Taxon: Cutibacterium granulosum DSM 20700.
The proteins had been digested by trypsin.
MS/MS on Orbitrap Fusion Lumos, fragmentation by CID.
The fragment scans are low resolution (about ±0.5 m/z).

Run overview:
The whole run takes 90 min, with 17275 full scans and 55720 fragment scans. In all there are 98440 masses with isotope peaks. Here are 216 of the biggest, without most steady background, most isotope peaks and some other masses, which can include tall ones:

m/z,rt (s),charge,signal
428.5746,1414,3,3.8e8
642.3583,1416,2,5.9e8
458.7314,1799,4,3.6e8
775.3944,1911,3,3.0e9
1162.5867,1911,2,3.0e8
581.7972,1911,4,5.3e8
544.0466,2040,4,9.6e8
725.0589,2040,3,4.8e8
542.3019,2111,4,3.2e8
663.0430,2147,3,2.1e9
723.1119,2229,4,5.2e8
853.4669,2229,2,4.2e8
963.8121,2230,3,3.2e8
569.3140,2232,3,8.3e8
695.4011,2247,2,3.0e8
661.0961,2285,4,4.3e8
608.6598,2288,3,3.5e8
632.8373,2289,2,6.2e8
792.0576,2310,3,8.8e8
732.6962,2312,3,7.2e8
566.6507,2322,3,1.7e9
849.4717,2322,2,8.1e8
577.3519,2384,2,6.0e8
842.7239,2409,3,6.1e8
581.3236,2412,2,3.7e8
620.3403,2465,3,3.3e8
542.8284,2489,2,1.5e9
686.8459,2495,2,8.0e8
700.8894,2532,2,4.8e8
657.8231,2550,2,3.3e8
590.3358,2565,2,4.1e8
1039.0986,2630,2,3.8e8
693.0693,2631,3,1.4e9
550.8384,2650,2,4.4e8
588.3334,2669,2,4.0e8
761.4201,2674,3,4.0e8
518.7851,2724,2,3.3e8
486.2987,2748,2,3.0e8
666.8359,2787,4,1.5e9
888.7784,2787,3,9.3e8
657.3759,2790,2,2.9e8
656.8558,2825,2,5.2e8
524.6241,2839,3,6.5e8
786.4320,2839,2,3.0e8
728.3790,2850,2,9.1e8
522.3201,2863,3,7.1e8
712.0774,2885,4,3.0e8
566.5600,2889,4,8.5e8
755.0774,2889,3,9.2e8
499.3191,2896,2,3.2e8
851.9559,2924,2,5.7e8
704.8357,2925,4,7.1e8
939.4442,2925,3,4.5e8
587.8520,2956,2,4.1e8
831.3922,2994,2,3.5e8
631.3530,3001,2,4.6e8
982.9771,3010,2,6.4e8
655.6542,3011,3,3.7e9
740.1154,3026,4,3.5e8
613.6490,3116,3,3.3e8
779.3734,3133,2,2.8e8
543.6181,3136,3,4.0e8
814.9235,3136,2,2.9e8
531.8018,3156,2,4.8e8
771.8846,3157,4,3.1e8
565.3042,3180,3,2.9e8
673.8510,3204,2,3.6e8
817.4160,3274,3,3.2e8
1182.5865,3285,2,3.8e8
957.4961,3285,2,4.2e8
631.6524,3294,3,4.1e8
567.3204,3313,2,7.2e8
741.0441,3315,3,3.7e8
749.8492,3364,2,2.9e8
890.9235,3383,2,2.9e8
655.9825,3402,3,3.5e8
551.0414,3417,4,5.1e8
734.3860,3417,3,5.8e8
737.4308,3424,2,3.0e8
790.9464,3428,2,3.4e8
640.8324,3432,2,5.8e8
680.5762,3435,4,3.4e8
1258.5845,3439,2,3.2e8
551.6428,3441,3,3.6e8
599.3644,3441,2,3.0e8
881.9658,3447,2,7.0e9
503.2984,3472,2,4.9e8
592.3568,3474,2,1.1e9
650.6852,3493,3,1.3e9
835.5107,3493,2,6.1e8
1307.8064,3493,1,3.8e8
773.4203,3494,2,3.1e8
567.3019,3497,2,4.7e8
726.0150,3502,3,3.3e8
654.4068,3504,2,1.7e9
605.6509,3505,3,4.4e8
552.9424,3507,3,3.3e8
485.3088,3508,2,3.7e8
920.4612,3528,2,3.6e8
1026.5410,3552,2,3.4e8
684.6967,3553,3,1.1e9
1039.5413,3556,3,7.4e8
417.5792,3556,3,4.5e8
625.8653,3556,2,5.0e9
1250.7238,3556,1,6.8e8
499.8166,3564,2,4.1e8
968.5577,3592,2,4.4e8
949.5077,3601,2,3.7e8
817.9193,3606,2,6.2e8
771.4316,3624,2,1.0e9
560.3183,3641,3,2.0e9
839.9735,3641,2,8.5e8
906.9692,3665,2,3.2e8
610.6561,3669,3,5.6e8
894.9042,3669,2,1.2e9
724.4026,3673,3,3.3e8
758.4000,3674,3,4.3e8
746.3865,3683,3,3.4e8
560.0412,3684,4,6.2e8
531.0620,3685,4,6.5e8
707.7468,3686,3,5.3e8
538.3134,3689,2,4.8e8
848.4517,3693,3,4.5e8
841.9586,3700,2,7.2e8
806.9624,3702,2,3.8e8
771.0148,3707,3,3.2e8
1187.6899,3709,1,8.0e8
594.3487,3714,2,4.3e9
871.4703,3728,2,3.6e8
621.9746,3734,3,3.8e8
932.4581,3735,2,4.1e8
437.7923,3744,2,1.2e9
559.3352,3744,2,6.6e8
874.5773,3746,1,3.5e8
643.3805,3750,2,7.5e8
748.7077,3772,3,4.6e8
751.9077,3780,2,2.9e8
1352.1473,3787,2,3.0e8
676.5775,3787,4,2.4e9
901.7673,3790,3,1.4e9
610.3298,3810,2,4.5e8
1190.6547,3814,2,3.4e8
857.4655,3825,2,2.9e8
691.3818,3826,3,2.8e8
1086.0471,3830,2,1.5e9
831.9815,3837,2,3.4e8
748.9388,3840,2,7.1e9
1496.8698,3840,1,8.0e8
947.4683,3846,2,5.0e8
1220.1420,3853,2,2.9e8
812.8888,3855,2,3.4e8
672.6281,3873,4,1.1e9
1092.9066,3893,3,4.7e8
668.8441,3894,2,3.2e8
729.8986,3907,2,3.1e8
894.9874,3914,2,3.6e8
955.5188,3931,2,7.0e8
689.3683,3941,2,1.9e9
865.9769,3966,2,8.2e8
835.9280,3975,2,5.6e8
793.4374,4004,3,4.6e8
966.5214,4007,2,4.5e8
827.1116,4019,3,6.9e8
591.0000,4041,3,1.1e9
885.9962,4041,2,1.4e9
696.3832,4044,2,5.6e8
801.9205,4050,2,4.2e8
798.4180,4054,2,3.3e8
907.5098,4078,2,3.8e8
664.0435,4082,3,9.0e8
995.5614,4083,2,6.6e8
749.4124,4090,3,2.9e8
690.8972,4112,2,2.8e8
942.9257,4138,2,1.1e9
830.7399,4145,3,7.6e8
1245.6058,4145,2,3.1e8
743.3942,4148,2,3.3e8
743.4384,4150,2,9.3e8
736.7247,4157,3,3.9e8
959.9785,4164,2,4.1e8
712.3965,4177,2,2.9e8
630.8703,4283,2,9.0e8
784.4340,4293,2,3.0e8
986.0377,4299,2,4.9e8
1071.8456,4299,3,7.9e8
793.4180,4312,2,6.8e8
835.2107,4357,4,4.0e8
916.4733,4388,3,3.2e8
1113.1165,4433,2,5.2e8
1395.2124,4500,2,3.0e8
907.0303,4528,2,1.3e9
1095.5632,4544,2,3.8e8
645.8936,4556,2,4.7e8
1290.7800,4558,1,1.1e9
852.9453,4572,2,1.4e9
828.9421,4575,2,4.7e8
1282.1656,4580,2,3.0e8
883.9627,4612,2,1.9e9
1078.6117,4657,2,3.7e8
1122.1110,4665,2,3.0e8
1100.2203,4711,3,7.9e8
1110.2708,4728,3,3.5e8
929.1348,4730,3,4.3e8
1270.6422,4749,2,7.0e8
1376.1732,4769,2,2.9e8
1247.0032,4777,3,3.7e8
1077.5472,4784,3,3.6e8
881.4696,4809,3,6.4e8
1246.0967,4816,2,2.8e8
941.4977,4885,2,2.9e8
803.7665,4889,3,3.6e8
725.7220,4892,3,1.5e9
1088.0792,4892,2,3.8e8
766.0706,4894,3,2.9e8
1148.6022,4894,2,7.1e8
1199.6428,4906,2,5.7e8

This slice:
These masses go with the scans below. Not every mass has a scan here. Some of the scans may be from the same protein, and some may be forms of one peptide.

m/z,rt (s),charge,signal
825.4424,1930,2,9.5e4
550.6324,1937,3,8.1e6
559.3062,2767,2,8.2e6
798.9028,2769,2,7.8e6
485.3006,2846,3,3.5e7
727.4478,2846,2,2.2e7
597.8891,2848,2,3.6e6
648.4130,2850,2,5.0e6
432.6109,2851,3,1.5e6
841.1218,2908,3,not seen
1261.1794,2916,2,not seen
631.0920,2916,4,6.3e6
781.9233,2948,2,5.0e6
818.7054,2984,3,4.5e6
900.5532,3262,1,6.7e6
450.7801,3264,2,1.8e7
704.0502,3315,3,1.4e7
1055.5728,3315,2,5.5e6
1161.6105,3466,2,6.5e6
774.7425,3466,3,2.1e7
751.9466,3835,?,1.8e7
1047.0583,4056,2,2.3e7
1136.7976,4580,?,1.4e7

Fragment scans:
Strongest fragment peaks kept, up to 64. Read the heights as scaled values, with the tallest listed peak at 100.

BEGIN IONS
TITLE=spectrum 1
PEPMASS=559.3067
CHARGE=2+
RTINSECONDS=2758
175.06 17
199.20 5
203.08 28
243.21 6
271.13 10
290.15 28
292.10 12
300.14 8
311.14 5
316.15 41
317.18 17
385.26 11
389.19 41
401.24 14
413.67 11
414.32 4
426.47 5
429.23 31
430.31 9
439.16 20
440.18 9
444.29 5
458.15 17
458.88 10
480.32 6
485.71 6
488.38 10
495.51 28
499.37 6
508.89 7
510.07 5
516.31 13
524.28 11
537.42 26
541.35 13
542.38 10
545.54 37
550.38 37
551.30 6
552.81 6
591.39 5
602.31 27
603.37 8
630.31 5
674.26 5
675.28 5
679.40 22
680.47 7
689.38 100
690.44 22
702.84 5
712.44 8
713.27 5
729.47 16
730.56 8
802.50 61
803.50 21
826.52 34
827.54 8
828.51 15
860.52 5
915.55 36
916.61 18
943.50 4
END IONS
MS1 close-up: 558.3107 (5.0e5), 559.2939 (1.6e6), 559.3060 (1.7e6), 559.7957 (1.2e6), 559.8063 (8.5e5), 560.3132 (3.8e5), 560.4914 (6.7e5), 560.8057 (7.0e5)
Fragment ions:
y2 +DR	290.15
y3 +V	389.19
y4 +V	488.38
y5 +N	602.31
y6 +S	689.38
y7 +L	802.50
y8 +L	915.55
b2 +AM	203.08
b3 +L	316.15
b4 +L	429.23
b5 +S	516.31
b6 +N	630.31
b7 +V	729.47
b8 +V	828.51
b9 +D	943.50
b7-NH3	712.44
a4	401.24
a2 or y1	175.06
prec-H2O++	550.38
b4 13C	430.31
y5 13C	603.37
y6 13C	690.44
b7-NH3 13C	713.27
b7 13C	730.56
y7 13C	803.50
y8 13C	916.61
Candidates:
* AMLLSNVVDR - confident, 99%

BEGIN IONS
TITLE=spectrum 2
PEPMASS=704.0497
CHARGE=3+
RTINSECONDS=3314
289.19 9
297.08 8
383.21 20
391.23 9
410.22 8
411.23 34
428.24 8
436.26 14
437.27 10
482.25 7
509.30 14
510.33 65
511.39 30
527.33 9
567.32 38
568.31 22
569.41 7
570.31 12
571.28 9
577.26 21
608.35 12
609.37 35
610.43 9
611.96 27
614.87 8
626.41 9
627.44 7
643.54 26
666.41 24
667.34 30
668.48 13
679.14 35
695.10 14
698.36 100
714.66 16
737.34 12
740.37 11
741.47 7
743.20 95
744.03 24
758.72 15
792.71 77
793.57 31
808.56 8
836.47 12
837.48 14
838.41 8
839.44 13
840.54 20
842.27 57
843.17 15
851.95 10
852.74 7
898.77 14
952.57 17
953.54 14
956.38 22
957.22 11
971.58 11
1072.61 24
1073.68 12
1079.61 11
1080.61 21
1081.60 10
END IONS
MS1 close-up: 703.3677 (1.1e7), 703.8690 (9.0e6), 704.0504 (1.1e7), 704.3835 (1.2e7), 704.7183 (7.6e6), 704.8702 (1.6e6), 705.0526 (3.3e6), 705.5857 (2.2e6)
Fragment ions:
y3 +MIK	391.23
y5 +AD	577.26
y10	1072.61
y11++ +R	614.87
y12++ +G	643.54
y13++ +A	679.14
y14++ +A	714.66
y15++ +G	743.20
y16++ +V	792.71
y17++ +V	842.27
y18++ +I	898.77
y19++ +D	956.38
b4	428.24
b5 +V	527.33
b6 +V	626.41
b3-H2O	297.08
b4-NH3	411.23
b5-H2O	509.30
b6-H2O	608.35
b6-NH3	609.37
b7-NH3	666.41
b8-NH3	737.34
b9-NH3	808.56
b4-H2O or y11+++	410.22
prec-H2O+++	698.36
b6-NH3 13C	610.43
y10 13C	1073.68
Candidates:
* QADIVVGAAGRPGLIDADMIK - confident, 99%

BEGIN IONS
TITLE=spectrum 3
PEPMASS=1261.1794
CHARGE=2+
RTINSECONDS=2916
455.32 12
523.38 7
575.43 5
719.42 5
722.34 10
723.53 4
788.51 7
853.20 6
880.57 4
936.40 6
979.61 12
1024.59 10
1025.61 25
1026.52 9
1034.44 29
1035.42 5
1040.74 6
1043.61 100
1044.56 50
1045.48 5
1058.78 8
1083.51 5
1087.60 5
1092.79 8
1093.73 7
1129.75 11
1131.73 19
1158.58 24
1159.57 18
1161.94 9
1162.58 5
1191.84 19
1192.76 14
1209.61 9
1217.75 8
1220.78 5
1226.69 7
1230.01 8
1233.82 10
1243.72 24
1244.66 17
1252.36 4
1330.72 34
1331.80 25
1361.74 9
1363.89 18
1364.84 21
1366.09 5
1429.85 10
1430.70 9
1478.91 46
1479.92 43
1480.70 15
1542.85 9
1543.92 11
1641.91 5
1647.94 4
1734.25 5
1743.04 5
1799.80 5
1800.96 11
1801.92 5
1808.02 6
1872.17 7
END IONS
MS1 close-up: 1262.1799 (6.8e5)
Fragment ions:
y5	523.38
y7 +HQ	788.51
y10 +PAS	1043.61
y11 +D	1158.58
y13 +GD	1330.72
y14 +V	1429.85
y15 +L	1542.85
y16 +V	1641.91
y17 +T	1743.04
y21++	1034.44
y24++ +GVV	1161.94
b5	455.32
b8 +PGL	722.34
b10 +GT	880.57
b11 +V	979.61
b12 +L	1092.79
b13 +V	1191.84
b15 +GD	1363.89
b16 +D	1478.91
y10-H2O	1025.61
a14	1220.78
prec-H2O++	1252.36
b8 13C	723.53
y10-H2O 13C	1026.52
y10 13C	1044.56
b12 13C	1093.73
y11 13C	1159.57
b13 13C	1192.76
y13 13C	1331.80
y14 13C	1430.70
b16 13C	1479.92
Candidates:
* AKGVVPGLGTVLVGDDPASHQYVGGK - confident, 99%

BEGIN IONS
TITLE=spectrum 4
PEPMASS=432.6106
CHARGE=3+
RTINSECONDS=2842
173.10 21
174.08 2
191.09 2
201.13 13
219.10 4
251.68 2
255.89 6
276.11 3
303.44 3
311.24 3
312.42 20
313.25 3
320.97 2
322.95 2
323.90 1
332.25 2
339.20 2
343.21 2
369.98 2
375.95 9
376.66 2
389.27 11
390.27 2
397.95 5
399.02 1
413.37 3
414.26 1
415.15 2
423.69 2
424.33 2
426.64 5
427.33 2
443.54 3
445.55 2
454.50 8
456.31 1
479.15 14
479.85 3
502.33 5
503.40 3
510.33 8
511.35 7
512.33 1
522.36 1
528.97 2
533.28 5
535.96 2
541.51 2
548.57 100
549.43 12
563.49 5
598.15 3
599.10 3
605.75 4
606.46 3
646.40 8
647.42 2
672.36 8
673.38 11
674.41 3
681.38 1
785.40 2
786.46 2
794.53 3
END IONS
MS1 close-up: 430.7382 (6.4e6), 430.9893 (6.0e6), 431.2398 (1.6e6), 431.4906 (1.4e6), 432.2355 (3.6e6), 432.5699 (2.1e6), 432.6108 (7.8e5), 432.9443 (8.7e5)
Fragment ions:
y2 +TR	276.11
y3 +L	389.27
y4 +L	502.33
y6 +GL	672.36
y10++	548.57
b2 +TV	201.13
b7	681.38
b8 +L	794.53
b9++ +L	454.50
a2	173.10
y3 13C	390.27
Candidates:
* TVGRPLGLLLTR - confident, 99%

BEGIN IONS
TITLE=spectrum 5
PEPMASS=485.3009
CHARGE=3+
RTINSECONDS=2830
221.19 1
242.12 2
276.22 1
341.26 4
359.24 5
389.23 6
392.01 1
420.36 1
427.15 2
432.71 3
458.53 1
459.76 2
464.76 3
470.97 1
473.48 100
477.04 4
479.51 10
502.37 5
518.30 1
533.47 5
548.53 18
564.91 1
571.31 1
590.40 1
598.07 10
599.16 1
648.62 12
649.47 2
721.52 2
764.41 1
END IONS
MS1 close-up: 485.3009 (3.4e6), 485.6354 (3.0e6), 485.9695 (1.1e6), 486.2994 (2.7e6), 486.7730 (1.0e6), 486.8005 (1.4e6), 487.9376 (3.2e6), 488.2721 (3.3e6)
Against scan 4, this peptide measures about 158.07 Da heavier. Recurring here: scan 4's y3, y4 and y10++. Moved by the same mass, divided by the ion's charge: scan 4's b2 to 359.24 (b4 here), b9++ to 533.47 (b11++ here).
Fragment ions:
y3 +LTR	389.23
y4 +L	502.37
y10++	548.53
y11++ +V	598.07
y12++ +T	648.62
b4	359.24
b10++	477.04
b11++ +L	533.47
prec-H2O+++	479.51
Candidates:
* GTTVGRPLGLLLTR - confident, 99%

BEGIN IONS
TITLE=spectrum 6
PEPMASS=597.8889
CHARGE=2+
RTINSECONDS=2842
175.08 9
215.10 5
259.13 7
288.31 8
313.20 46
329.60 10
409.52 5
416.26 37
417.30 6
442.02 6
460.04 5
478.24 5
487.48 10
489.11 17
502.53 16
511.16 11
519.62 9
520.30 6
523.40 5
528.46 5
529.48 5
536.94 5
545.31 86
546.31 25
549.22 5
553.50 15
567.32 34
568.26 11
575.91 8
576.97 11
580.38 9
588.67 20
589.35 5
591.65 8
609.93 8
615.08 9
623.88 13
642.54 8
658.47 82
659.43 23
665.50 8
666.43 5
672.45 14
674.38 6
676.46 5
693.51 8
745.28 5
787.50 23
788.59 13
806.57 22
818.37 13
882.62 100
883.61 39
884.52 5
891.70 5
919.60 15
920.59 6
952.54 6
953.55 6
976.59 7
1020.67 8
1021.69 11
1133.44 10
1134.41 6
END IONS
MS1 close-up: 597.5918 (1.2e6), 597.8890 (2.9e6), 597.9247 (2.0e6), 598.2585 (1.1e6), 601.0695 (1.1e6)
Relative to scan 4, the neutral mass is about 101.05 Da lighter. Shared peaks include scan 4's y6. Moved by the same mass: that scan's b7 to 580.38 (b6 here), b8 to 693.51 (b7 here), y2 to 175.08 (y1 here).
Fragment ions:
y1 +R	175.08
y6	672.45
y8 +PL	882.62
y8++	442.02
b3 +VGR	313.20
b5 +PL	523.40
b6 +G	580.38
b7 +L	693.51
b8 +L	806.57
b9 +L	919.60
b10 +T	1020.67
y2-NH3	259.13
y9-NH3	1021.69
b7-NH3	676.46
a7	665.50
a9	891.70
y8 13C	883.61
b9 13C	920.59
Candidates:
* VGRPLGLLLTR - confident, 99%

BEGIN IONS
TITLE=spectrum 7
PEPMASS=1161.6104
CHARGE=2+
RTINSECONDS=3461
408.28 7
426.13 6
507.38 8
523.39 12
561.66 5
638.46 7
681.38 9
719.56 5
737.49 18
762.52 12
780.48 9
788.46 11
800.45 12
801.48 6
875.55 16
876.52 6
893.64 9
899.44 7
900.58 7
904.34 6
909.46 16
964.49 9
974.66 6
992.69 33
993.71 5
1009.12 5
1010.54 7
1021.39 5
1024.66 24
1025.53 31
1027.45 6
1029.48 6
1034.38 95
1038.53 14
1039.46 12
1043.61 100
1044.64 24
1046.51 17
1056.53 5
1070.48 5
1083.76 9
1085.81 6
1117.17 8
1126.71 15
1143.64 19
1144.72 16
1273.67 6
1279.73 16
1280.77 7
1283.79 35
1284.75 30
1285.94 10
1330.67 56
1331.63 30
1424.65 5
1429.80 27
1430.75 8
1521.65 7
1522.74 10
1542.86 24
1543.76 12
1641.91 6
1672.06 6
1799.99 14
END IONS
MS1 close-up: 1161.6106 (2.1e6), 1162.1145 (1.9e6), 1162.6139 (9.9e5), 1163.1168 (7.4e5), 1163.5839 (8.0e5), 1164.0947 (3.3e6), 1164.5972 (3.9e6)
Compared with scan 3, this peptide measures about 199.14 Da lighter. Shared peaks include scan 3's y7, y10, y13, y15, y16 and y21++. Moved by the same mass: scan 3's b10 to 681.38 (b8 here), b11 to 780.48 (b9 here), b12 to 893.64 (b10 here), b13 to 992.69 (b11 here), b16 to 1279.73 (b14 here).
Fragment ions:
y7	788.46
y8 +S	875.55
y10 +PA	1043.61
y12 +DD	1273.67
y13 +G	1330.67
y15 +LV	1542.86
y16 +V	1641.91
y21++	1034.38
y22++ +V	1083.76
b8	681.38
b9 +V	780.48
b10 +L	893.64
b11 +V	992.69
b14 +GDD	1279.73
b18	1672.06
b9-H2O	762.52
b11-H2O	974.66
y5 or b6	523.39
y14 or b16-H2O	1429.80
y18 or b19	1799.99
y8 13C	876.52
b11 13C	993.71
y10 13C	1044.64
b14 13C	1280.77
y13 13C	1331.63
y15 13C	1543.76
Candidates:
* GVVPGLGTVLVGDDPASHQYVGGK - confident, 99%

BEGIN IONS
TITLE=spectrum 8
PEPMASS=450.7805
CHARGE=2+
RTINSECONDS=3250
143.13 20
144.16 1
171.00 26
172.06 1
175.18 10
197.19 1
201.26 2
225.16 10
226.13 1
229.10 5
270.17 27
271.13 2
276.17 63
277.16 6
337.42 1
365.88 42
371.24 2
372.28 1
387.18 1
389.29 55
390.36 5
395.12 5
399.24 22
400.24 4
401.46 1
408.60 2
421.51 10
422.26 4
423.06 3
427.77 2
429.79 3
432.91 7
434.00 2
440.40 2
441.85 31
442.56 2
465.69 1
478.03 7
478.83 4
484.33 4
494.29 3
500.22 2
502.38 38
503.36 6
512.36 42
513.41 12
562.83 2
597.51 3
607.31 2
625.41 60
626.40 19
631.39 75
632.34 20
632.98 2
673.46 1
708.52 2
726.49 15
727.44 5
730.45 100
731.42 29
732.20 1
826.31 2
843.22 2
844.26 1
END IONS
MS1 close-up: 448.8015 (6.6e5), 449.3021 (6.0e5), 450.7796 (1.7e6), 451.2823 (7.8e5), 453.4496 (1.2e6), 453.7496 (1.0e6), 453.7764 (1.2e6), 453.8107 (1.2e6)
Fragment ions:
y1 +R	175.18
y2 +T	276.17
y3 +L	389.29
y4 +L	502.38
y5 +E	631.39
y6 +V	730.45
y6++	365.88
b2 +GI	171.00
b3 +V	270.17
b4 +E	399.24
b5 +L	512.36
b6 +L	625.41
b7 +T	726.49
b5-H2O	494.29
b6-H2O	607.31
b7-H2O	708.52
a2	143.13
a6	597.51
prec-H2O++	441.85
y3 13C	390.36
b4 13C	400.24
y4 13C	503.36
b5 13C	513.41
b6 13C	626.40
y5 13C	632.34
b7 13C	727.44
y6 13C	731.42
Candidates:
* GIVELLTR - confident, 99%

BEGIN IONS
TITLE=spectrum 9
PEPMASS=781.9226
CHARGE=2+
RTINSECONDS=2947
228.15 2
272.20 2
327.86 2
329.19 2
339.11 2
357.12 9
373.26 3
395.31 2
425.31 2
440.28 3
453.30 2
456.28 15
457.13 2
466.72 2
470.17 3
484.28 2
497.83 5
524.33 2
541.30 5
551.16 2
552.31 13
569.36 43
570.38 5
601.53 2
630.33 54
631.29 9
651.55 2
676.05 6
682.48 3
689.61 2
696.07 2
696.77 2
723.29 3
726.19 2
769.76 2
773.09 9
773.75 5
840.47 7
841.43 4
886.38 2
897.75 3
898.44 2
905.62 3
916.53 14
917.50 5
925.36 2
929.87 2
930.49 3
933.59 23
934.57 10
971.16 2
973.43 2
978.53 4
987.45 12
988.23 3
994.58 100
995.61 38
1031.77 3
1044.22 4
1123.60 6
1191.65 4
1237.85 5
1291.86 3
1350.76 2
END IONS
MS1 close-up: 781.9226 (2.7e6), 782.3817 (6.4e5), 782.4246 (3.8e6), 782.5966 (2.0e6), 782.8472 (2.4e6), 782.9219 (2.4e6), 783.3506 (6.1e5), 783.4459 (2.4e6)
Fragment ions:
y2 +PR	272.20
y3 +T	373.26
y5 +PC(cam)	630.33
y7 +PL	840.47
y9 +PG	994.58
y9++	497.83
y10 +E	1123.60
y12 +LN	1350.76
y12++	676.05
b4	440.28
b5 +E	569.36
b7 +PG	723.29
b9 +PL	933.59
b12 +PC(cam)T	1291.86
b5-NH3	552.31
b9-NH3	916.53
a5	541.30
a9	905.62
prec-H2O++	773.09
b5 13C	570.38
y5 13C	631.29
y7 13C	841.43
b9-NH3 13C	917.50
b9 13C	934.57
y9 13C	995.61
Candidates:
* LVLNEPGPLPC(cam)TPR - confident, 99%

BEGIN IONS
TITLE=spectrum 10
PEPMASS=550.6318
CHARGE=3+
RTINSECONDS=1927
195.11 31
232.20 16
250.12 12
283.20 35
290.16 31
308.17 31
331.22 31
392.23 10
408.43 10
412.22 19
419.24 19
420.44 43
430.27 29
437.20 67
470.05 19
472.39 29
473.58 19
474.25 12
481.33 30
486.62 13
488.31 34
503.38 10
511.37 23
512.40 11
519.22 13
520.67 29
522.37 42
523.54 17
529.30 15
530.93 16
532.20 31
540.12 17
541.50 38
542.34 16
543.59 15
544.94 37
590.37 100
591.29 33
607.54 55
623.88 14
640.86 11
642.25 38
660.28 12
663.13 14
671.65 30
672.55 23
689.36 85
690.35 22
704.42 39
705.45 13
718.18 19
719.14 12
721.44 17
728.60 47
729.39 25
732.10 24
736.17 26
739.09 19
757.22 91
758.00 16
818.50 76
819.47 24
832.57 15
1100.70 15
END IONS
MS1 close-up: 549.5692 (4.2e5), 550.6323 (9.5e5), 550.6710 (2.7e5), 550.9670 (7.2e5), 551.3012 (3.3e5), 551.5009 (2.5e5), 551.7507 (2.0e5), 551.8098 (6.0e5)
Fragment ions:
y2 +GR	232.20
y3 +V	331.22
y4 +V	430.27
y5 +C(cam)	590.37
y6 +V	689.36
y7 +E	818.50
y10 +PGK	1100.70
y11++ +L	607.54
y12++ +E	671.65
y13++ +I	728.60
y14++ +G	757.22
b2 +HG	195.11
b3 +I	308.17
b4 +E	437.20
b7 +LPG	704.42
b8 +K	832.57
b9++ +E	481.33
b10++ +V	530.93
b12++ +C(cam)V	660.28
b3-H2O	290.16
b4-H2O	419.24
b9-H2O++	472.39
prec-H2O+++	544.94
y5 13C	591.29
y6 13C	690.35
b7 13C	705.45
y7 13C	819.47
Candidates:
* HGIELPGKEVC(cam)VVGR - confident, 99%

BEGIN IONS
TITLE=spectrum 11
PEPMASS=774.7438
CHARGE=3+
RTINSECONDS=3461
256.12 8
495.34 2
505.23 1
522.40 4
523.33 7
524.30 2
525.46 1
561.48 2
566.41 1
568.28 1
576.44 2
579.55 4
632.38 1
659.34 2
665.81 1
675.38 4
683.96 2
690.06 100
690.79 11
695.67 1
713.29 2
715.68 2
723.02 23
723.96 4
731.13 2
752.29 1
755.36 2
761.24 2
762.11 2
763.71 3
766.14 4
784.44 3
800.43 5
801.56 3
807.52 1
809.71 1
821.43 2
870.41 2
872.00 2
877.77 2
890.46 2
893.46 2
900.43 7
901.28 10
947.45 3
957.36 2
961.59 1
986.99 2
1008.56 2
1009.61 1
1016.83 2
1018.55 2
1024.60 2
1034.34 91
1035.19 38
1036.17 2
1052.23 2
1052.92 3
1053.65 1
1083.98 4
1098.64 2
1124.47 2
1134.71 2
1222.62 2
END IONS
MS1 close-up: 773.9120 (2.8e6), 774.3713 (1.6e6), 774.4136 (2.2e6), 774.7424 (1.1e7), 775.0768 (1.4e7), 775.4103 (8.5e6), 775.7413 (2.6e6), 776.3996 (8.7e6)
Fragment ions:
y10++	522.40
y16++	821.43
y21++	1034.34
y21+++	690.06
y22+++ +V	723.02
b3 +GVV	256.12
Candidates:
* GVVPGLGTVLVGDDPASHQYVGGK - probable, 90%

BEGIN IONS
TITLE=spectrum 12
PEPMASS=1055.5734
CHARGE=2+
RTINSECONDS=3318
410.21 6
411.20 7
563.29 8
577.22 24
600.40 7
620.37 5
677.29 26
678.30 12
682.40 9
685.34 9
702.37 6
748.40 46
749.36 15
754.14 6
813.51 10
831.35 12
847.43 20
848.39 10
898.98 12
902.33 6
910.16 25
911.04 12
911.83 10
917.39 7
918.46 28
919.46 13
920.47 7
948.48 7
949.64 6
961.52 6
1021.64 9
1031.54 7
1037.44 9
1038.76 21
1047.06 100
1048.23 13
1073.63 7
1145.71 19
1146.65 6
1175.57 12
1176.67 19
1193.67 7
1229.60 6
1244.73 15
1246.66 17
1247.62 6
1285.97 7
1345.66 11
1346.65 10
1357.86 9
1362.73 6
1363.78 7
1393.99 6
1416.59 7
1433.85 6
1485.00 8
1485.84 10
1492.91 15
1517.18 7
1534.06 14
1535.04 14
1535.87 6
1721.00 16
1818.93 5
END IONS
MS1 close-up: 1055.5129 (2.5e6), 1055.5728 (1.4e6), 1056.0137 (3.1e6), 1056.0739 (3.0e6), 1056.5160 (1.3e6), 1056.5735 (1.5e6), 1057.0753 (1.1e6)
Fragment ions:
y5	577.22
y8 +LID	918.46
y12	1285.97
y15 +GAA	1485.00
y18++ +IVV	898.98
b11	1038.76
b16	1534.06
b4-H2O	410.21
b4-NH3	411.20
b11-NH3	1021.64
b13-NH3	1175.57
prec-H2O++	1047.06
y8 13C	919.46
b16 13C	1535.04
Candidates:
* QADIVVGAAGRPGLIDADMIK - probable, 90%

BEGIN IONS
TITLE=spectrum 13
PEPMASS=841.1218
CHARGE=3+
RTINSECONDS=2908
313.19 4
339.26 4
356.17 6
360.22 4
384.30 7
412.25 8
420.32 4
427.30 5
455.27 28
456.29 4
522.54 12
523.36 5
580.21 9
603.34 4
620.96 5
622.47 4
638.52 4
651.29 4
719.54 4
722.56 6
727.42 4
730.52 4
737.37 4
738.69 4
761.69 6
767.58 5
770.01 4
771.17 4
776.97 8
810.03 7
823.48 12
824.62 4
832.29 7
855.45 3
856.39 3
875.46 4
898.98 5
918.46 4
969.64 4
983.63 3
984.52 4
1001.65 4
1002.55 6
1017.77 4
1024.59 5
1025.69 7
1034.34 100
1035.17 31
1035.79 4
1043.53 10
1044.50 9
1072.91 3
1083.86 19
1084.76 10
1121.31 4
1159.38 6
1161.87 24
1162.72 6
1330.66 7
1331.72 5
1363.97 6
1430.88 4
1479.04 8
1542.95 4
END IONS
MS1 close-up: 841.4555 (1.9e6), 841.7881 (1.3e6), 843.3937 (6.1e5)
The same neutral mass as scan 3, in a different charge state and at about the same time. Shared peaks include that scan's b8, b15, b16, y10, y13, y15, y21++ and y24++.
Fragment ions:
y4	360.22
y6 +QY	651.29
y8 +SH	875.46
y10 +PA	1043.53
y10++	522.54
y11++ +D	580.21
y13 +GD	1330.66
y15 +LV	1542.95
y21++	1034.34
y22++ +V	1083.86
y24++ +GV	1161.87
b4	356.17
b5 +V	455.27
b8 +PGL	722.56
b15	1363.97
b16 +D	1479.04
b4-NH3	339.26
b5 13C	456.29
y13 13C	1331.72
Candidates:
* AKGVVPGLGTVLVGDDPASHQYVGGK - confident, 99%

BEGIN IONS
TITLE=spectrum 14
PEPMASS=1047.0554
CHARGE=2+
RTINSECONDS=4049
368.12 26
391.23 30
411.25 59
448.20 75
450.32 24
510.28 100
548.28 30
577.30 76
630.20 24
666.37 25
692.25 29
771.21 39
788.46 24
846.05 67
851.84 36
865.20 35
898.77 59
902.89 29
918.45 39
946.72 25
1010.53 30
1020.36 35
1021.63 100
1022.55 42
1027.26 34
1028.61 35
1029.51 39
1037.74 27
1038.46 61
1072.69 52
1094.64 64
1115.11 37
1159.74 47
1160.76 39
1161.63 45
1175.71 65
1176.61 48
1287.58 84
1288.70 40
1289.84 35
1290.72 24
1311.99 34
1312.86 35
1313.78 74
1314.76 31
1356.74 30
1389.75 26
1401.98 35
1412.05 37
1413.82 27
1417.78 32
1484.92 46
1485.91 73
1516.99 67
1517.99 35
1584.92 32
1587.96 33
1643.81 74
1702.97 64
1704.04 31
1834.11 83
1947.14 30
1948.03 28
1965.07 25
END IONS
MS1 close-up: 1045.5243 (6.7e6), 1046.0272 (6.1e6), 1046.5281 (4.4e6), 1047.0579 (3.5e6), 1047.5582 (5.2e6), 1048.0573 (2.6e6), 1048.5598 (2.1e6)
Compared with scan 2, the neutral mass is about 17.03 Da lighter. The peaks in common include that scan's y3, y5, y10 and y18++. Moved by the same mass: scan 2's b4 to 411.25, b5 to 510.28.
Fragment ions:
y3 +MIK	391.23
y5 +AD	577.30
y6 +D	692.25
y8 +LI	918.45
y10 +PG	1072.69
y13 +AGR	1356.74
y15 +GA	1484.92
y18++ +IVV	898.77
b4	411.25
b5 +V	510.28
b7 +VG	666.37
b11	1021.63
b13 +PG	1175.71
b15 +LI	1401.98
b16 +D	1516.99
b17 +A	1587.96
b18 +D	1702.97
b19 +M	1834.11
b20 +I	1947.14
y7-NH3	788.46
y20-NH3	1965.07
prec-H2O++	1038.46
b11 13C	1022.55
b13 13C	1176.61
b16 13C	1517.99
b18 13C	1704.04
b20 13C	1948.03
Candidates:
* (pyro)-QADIVVGAAGRPGLIDADMIK - confident, 99%

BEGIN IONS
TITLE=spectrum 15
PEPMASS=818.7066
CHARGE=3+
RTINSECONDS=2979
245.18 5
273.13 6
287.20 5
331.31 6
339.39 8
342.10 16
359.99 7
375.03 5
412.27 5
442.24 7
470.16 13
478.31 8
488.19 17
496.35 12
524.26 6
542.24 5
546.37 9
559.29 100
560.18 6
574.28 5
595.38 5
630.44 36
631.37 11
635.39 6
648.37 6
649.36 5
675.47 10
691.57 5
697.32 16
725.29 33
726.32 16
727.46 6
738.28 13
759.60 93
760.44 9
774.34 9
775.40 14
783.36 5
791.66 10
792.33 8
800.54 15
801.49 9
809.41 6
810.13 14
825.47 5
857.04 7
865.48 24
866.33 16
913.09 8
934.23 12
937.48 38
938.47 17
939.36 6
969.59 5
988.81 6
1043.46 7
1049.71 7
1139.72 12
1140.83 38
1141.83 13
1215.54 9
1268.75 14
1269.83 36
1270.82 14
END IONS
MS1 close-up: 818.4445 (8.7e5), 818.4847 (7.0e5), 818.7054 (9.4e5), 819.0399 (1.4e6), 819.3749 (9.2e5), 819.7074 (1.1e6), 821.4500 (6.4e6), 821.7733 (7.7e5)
Fragment ions: no assignments
Candidates: no peptide assigned

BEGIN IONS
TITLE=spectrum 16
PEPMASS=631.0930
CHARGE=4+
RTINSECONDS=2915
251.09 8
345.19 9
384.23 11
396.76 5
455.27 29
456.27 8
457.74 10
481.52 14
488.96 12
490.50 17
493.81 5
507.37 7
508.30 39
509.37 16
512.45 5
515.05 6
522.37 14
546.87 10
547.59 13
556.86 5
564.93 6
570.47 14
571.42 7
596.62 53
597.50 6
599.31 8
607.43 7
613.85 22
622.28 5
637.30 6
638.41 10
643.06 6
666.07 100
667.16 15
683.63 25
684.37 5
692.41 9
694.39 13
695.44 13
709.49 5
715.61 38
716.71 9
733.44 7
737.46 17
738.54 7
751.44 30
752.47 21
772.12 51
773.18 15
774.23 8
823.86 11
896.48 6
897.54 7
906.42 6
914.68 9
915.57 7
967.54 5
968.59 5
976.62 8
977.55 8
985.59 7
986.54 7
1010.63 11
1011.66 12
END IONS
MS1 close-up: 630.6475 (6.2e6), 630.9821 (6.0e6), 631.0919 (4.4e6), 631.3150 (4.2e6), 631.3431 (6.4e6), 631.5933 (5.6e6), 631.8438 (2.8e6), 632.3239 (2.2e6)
Fragment ions:
y10++	522.37
y12++ +DD	637.30
y13++ +G	666.07
y14++ +V	715.61
y15++ +L	772.12
y19+++	638.41
y20++ +G	985.59
b5	455.27
b11++	490.50
b12++ +L	546.87
b13++ +V	596.62
b18++	823.86
a9	751.44
b5 13C	456.27
Candidates:
* AKGVVPGLGTVLVGDDPASHQYVGGK - probable, 90%

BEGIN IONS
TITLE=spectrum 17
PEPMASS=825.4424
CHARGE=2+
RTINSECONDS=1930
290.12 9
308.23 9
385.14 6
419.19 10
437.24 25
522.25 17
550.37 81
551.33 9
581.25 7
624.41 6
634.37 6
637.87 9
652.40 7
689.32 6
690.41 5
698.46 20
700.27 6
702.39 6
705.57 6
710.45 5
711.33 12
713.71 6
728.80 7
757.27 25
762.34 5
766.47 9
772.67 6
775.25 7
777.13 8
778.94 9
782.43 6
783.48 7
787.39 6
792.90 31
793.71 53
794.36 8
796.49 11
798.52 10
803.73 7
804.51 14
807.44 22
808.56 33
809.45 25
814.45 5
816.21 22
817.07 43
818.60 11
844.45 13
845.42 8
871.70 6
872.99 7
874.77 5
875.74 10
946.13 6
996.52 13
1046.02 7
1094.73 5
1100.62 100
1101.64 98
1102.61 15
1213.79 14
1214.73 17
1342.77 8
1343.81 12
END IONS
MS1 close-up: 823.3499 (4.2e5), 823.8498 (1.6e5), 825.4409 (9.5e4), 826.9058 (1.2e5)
The same neutral mass as scan 10, in a different charge state and at about the same time. The peaks in common include scan 10's b3, b4, y6, y7, y10 and y14++.
Fragment ions:
y6	689.32
y7 +E	818.60
y10 +PGK	1100.62
y11 +L	1213.79
y12 +E	1342.77
y14++ +GI	757.27
b3 +HGI	308.23
b4 +E	437.24
b5 +L	550.37
b3-H2O	290.12
b4-H2O	419.19
b8-H2O	814.45
a8	804.51
b5 13C	551.33
Candidates:
* HGIELPGKEVC(cam)VVGR - confident, 99%

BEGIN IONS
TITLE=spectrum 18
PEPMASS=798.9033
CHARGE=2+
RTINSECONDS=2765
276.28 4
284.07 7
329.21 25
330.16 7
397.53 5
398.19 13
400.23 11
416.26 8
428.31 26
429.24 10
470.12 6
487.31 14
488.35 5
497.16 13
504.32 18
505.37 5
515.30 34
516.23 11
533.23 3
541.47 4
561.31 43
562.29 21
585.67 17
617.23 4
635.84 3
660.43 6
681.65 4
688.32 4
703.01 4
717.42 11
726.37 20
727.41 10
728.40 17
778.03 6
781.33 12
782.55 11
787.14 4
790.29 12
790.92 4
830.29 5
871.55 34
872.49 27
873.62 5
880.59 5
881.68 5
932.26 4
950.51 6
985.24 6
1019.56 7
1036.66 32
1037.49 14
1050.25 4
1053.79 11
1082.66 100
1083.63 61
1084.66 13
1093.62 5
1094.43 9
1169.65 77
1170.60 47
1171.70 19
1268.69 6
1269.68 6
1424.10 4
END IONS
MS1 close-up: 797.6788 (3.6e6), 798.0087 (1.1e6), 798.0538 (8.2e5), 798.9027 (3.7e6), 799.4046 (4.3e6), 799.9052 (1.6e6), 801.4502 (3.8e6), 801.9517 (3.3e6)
Fragment ions:
y2 +TR	276.28
y4 +PM	504.32
y5 +G	561.31
y6 +V	660.43
y7 +G	717.42
y9 +PG	871.55
y11 +PN	1082.66
y12 +S	1169.65
y12++	585.67
y13 +V	1268.69
b3 +AAW	329.21
b4 +V	428.31
b5 +S	515.30
b7 +PN	726.37
b9 +PG	880.59
b11 +GV	1036.66
b12 +G	1093.62
b5-H2O	497.16
b11-NH3	1019.56
a4	400.23
a5 or y4-NH3	487.31
prec-H2O++	790.29
b4 13C	429.24
y4 13C	505.37
b5 13C	516.23
y5 13C	562.29
b7 13C	727.41
b11 13C	1037.49
y11 13C	1083.63
y12 13C	1170.60
Candidates:
* AAWVSPNPGGVGPMTR - confident, 99%

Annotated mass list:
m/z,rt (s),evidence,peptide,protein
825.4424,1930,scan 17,HGIELPGKEVC(cam)VVGR,folD
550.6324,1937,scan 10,HGIELPGKEVC(cam)VVGR,folD
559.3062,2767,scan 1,AMLLSNVVDR,folD
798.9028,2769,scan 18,AAWVSPNPGGVGPMTR,folD
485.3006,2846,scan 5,GTTVGRPLGLLLTR,folD
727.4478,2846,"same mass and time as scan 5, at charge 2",GTTVGRPLGLLLTR,folD
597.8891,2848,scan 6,VGRPLGLLLTR,folD
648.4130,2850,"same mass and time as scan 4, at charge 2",TVGRPLGLLLTR,folD
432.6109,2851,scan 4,TVGRPLGLLLTR,folD
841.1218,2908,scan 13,AKGVVPGLGTVLVGDDPASHQYVGGK,folD
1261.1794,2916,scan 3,AKGVVPGLGTVLVGDDPASHQYVGGK,folD
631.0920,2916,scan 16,AKGVVPGLGTVLVGDDPASHQYVGGK,folD
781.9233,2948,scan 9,LVLNEPGPLPC(cam)TPR,folD
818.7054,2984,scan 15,not assigned,-
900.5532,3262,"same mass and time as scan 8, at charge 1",GIVELLTR,folD
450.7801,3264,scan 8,GIVELLTR,folD
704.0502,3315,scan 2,QADIVVGAAGRPGLIDADMIK,folD
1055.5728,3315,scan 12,QADIVVGAAGRPGLIDADMIK,folD
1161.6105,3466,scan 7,GVVPGLGTVLVGDDPASHQYVGGK,folD
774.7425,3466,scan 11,GVVPGLGTVLVGDDPASHQYVGGK,folD
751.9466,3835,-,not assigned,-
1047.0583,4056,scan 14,(pyro)-QADIVVGAAGRPGLIDADMIK,folD
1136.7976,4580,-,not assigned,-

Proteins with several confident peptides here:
- Scans 1, 2, 3, 4, 5, 6, 7, 8, 9, 10, 11, 12, 13, 14, 16, 17 and 18: 11 peptides of Bifunctional protein FolD (folD, A0A9X5LT33). These scans cover residues 28-53, 130-180, 203-223 and 253-278 of its 284 residues.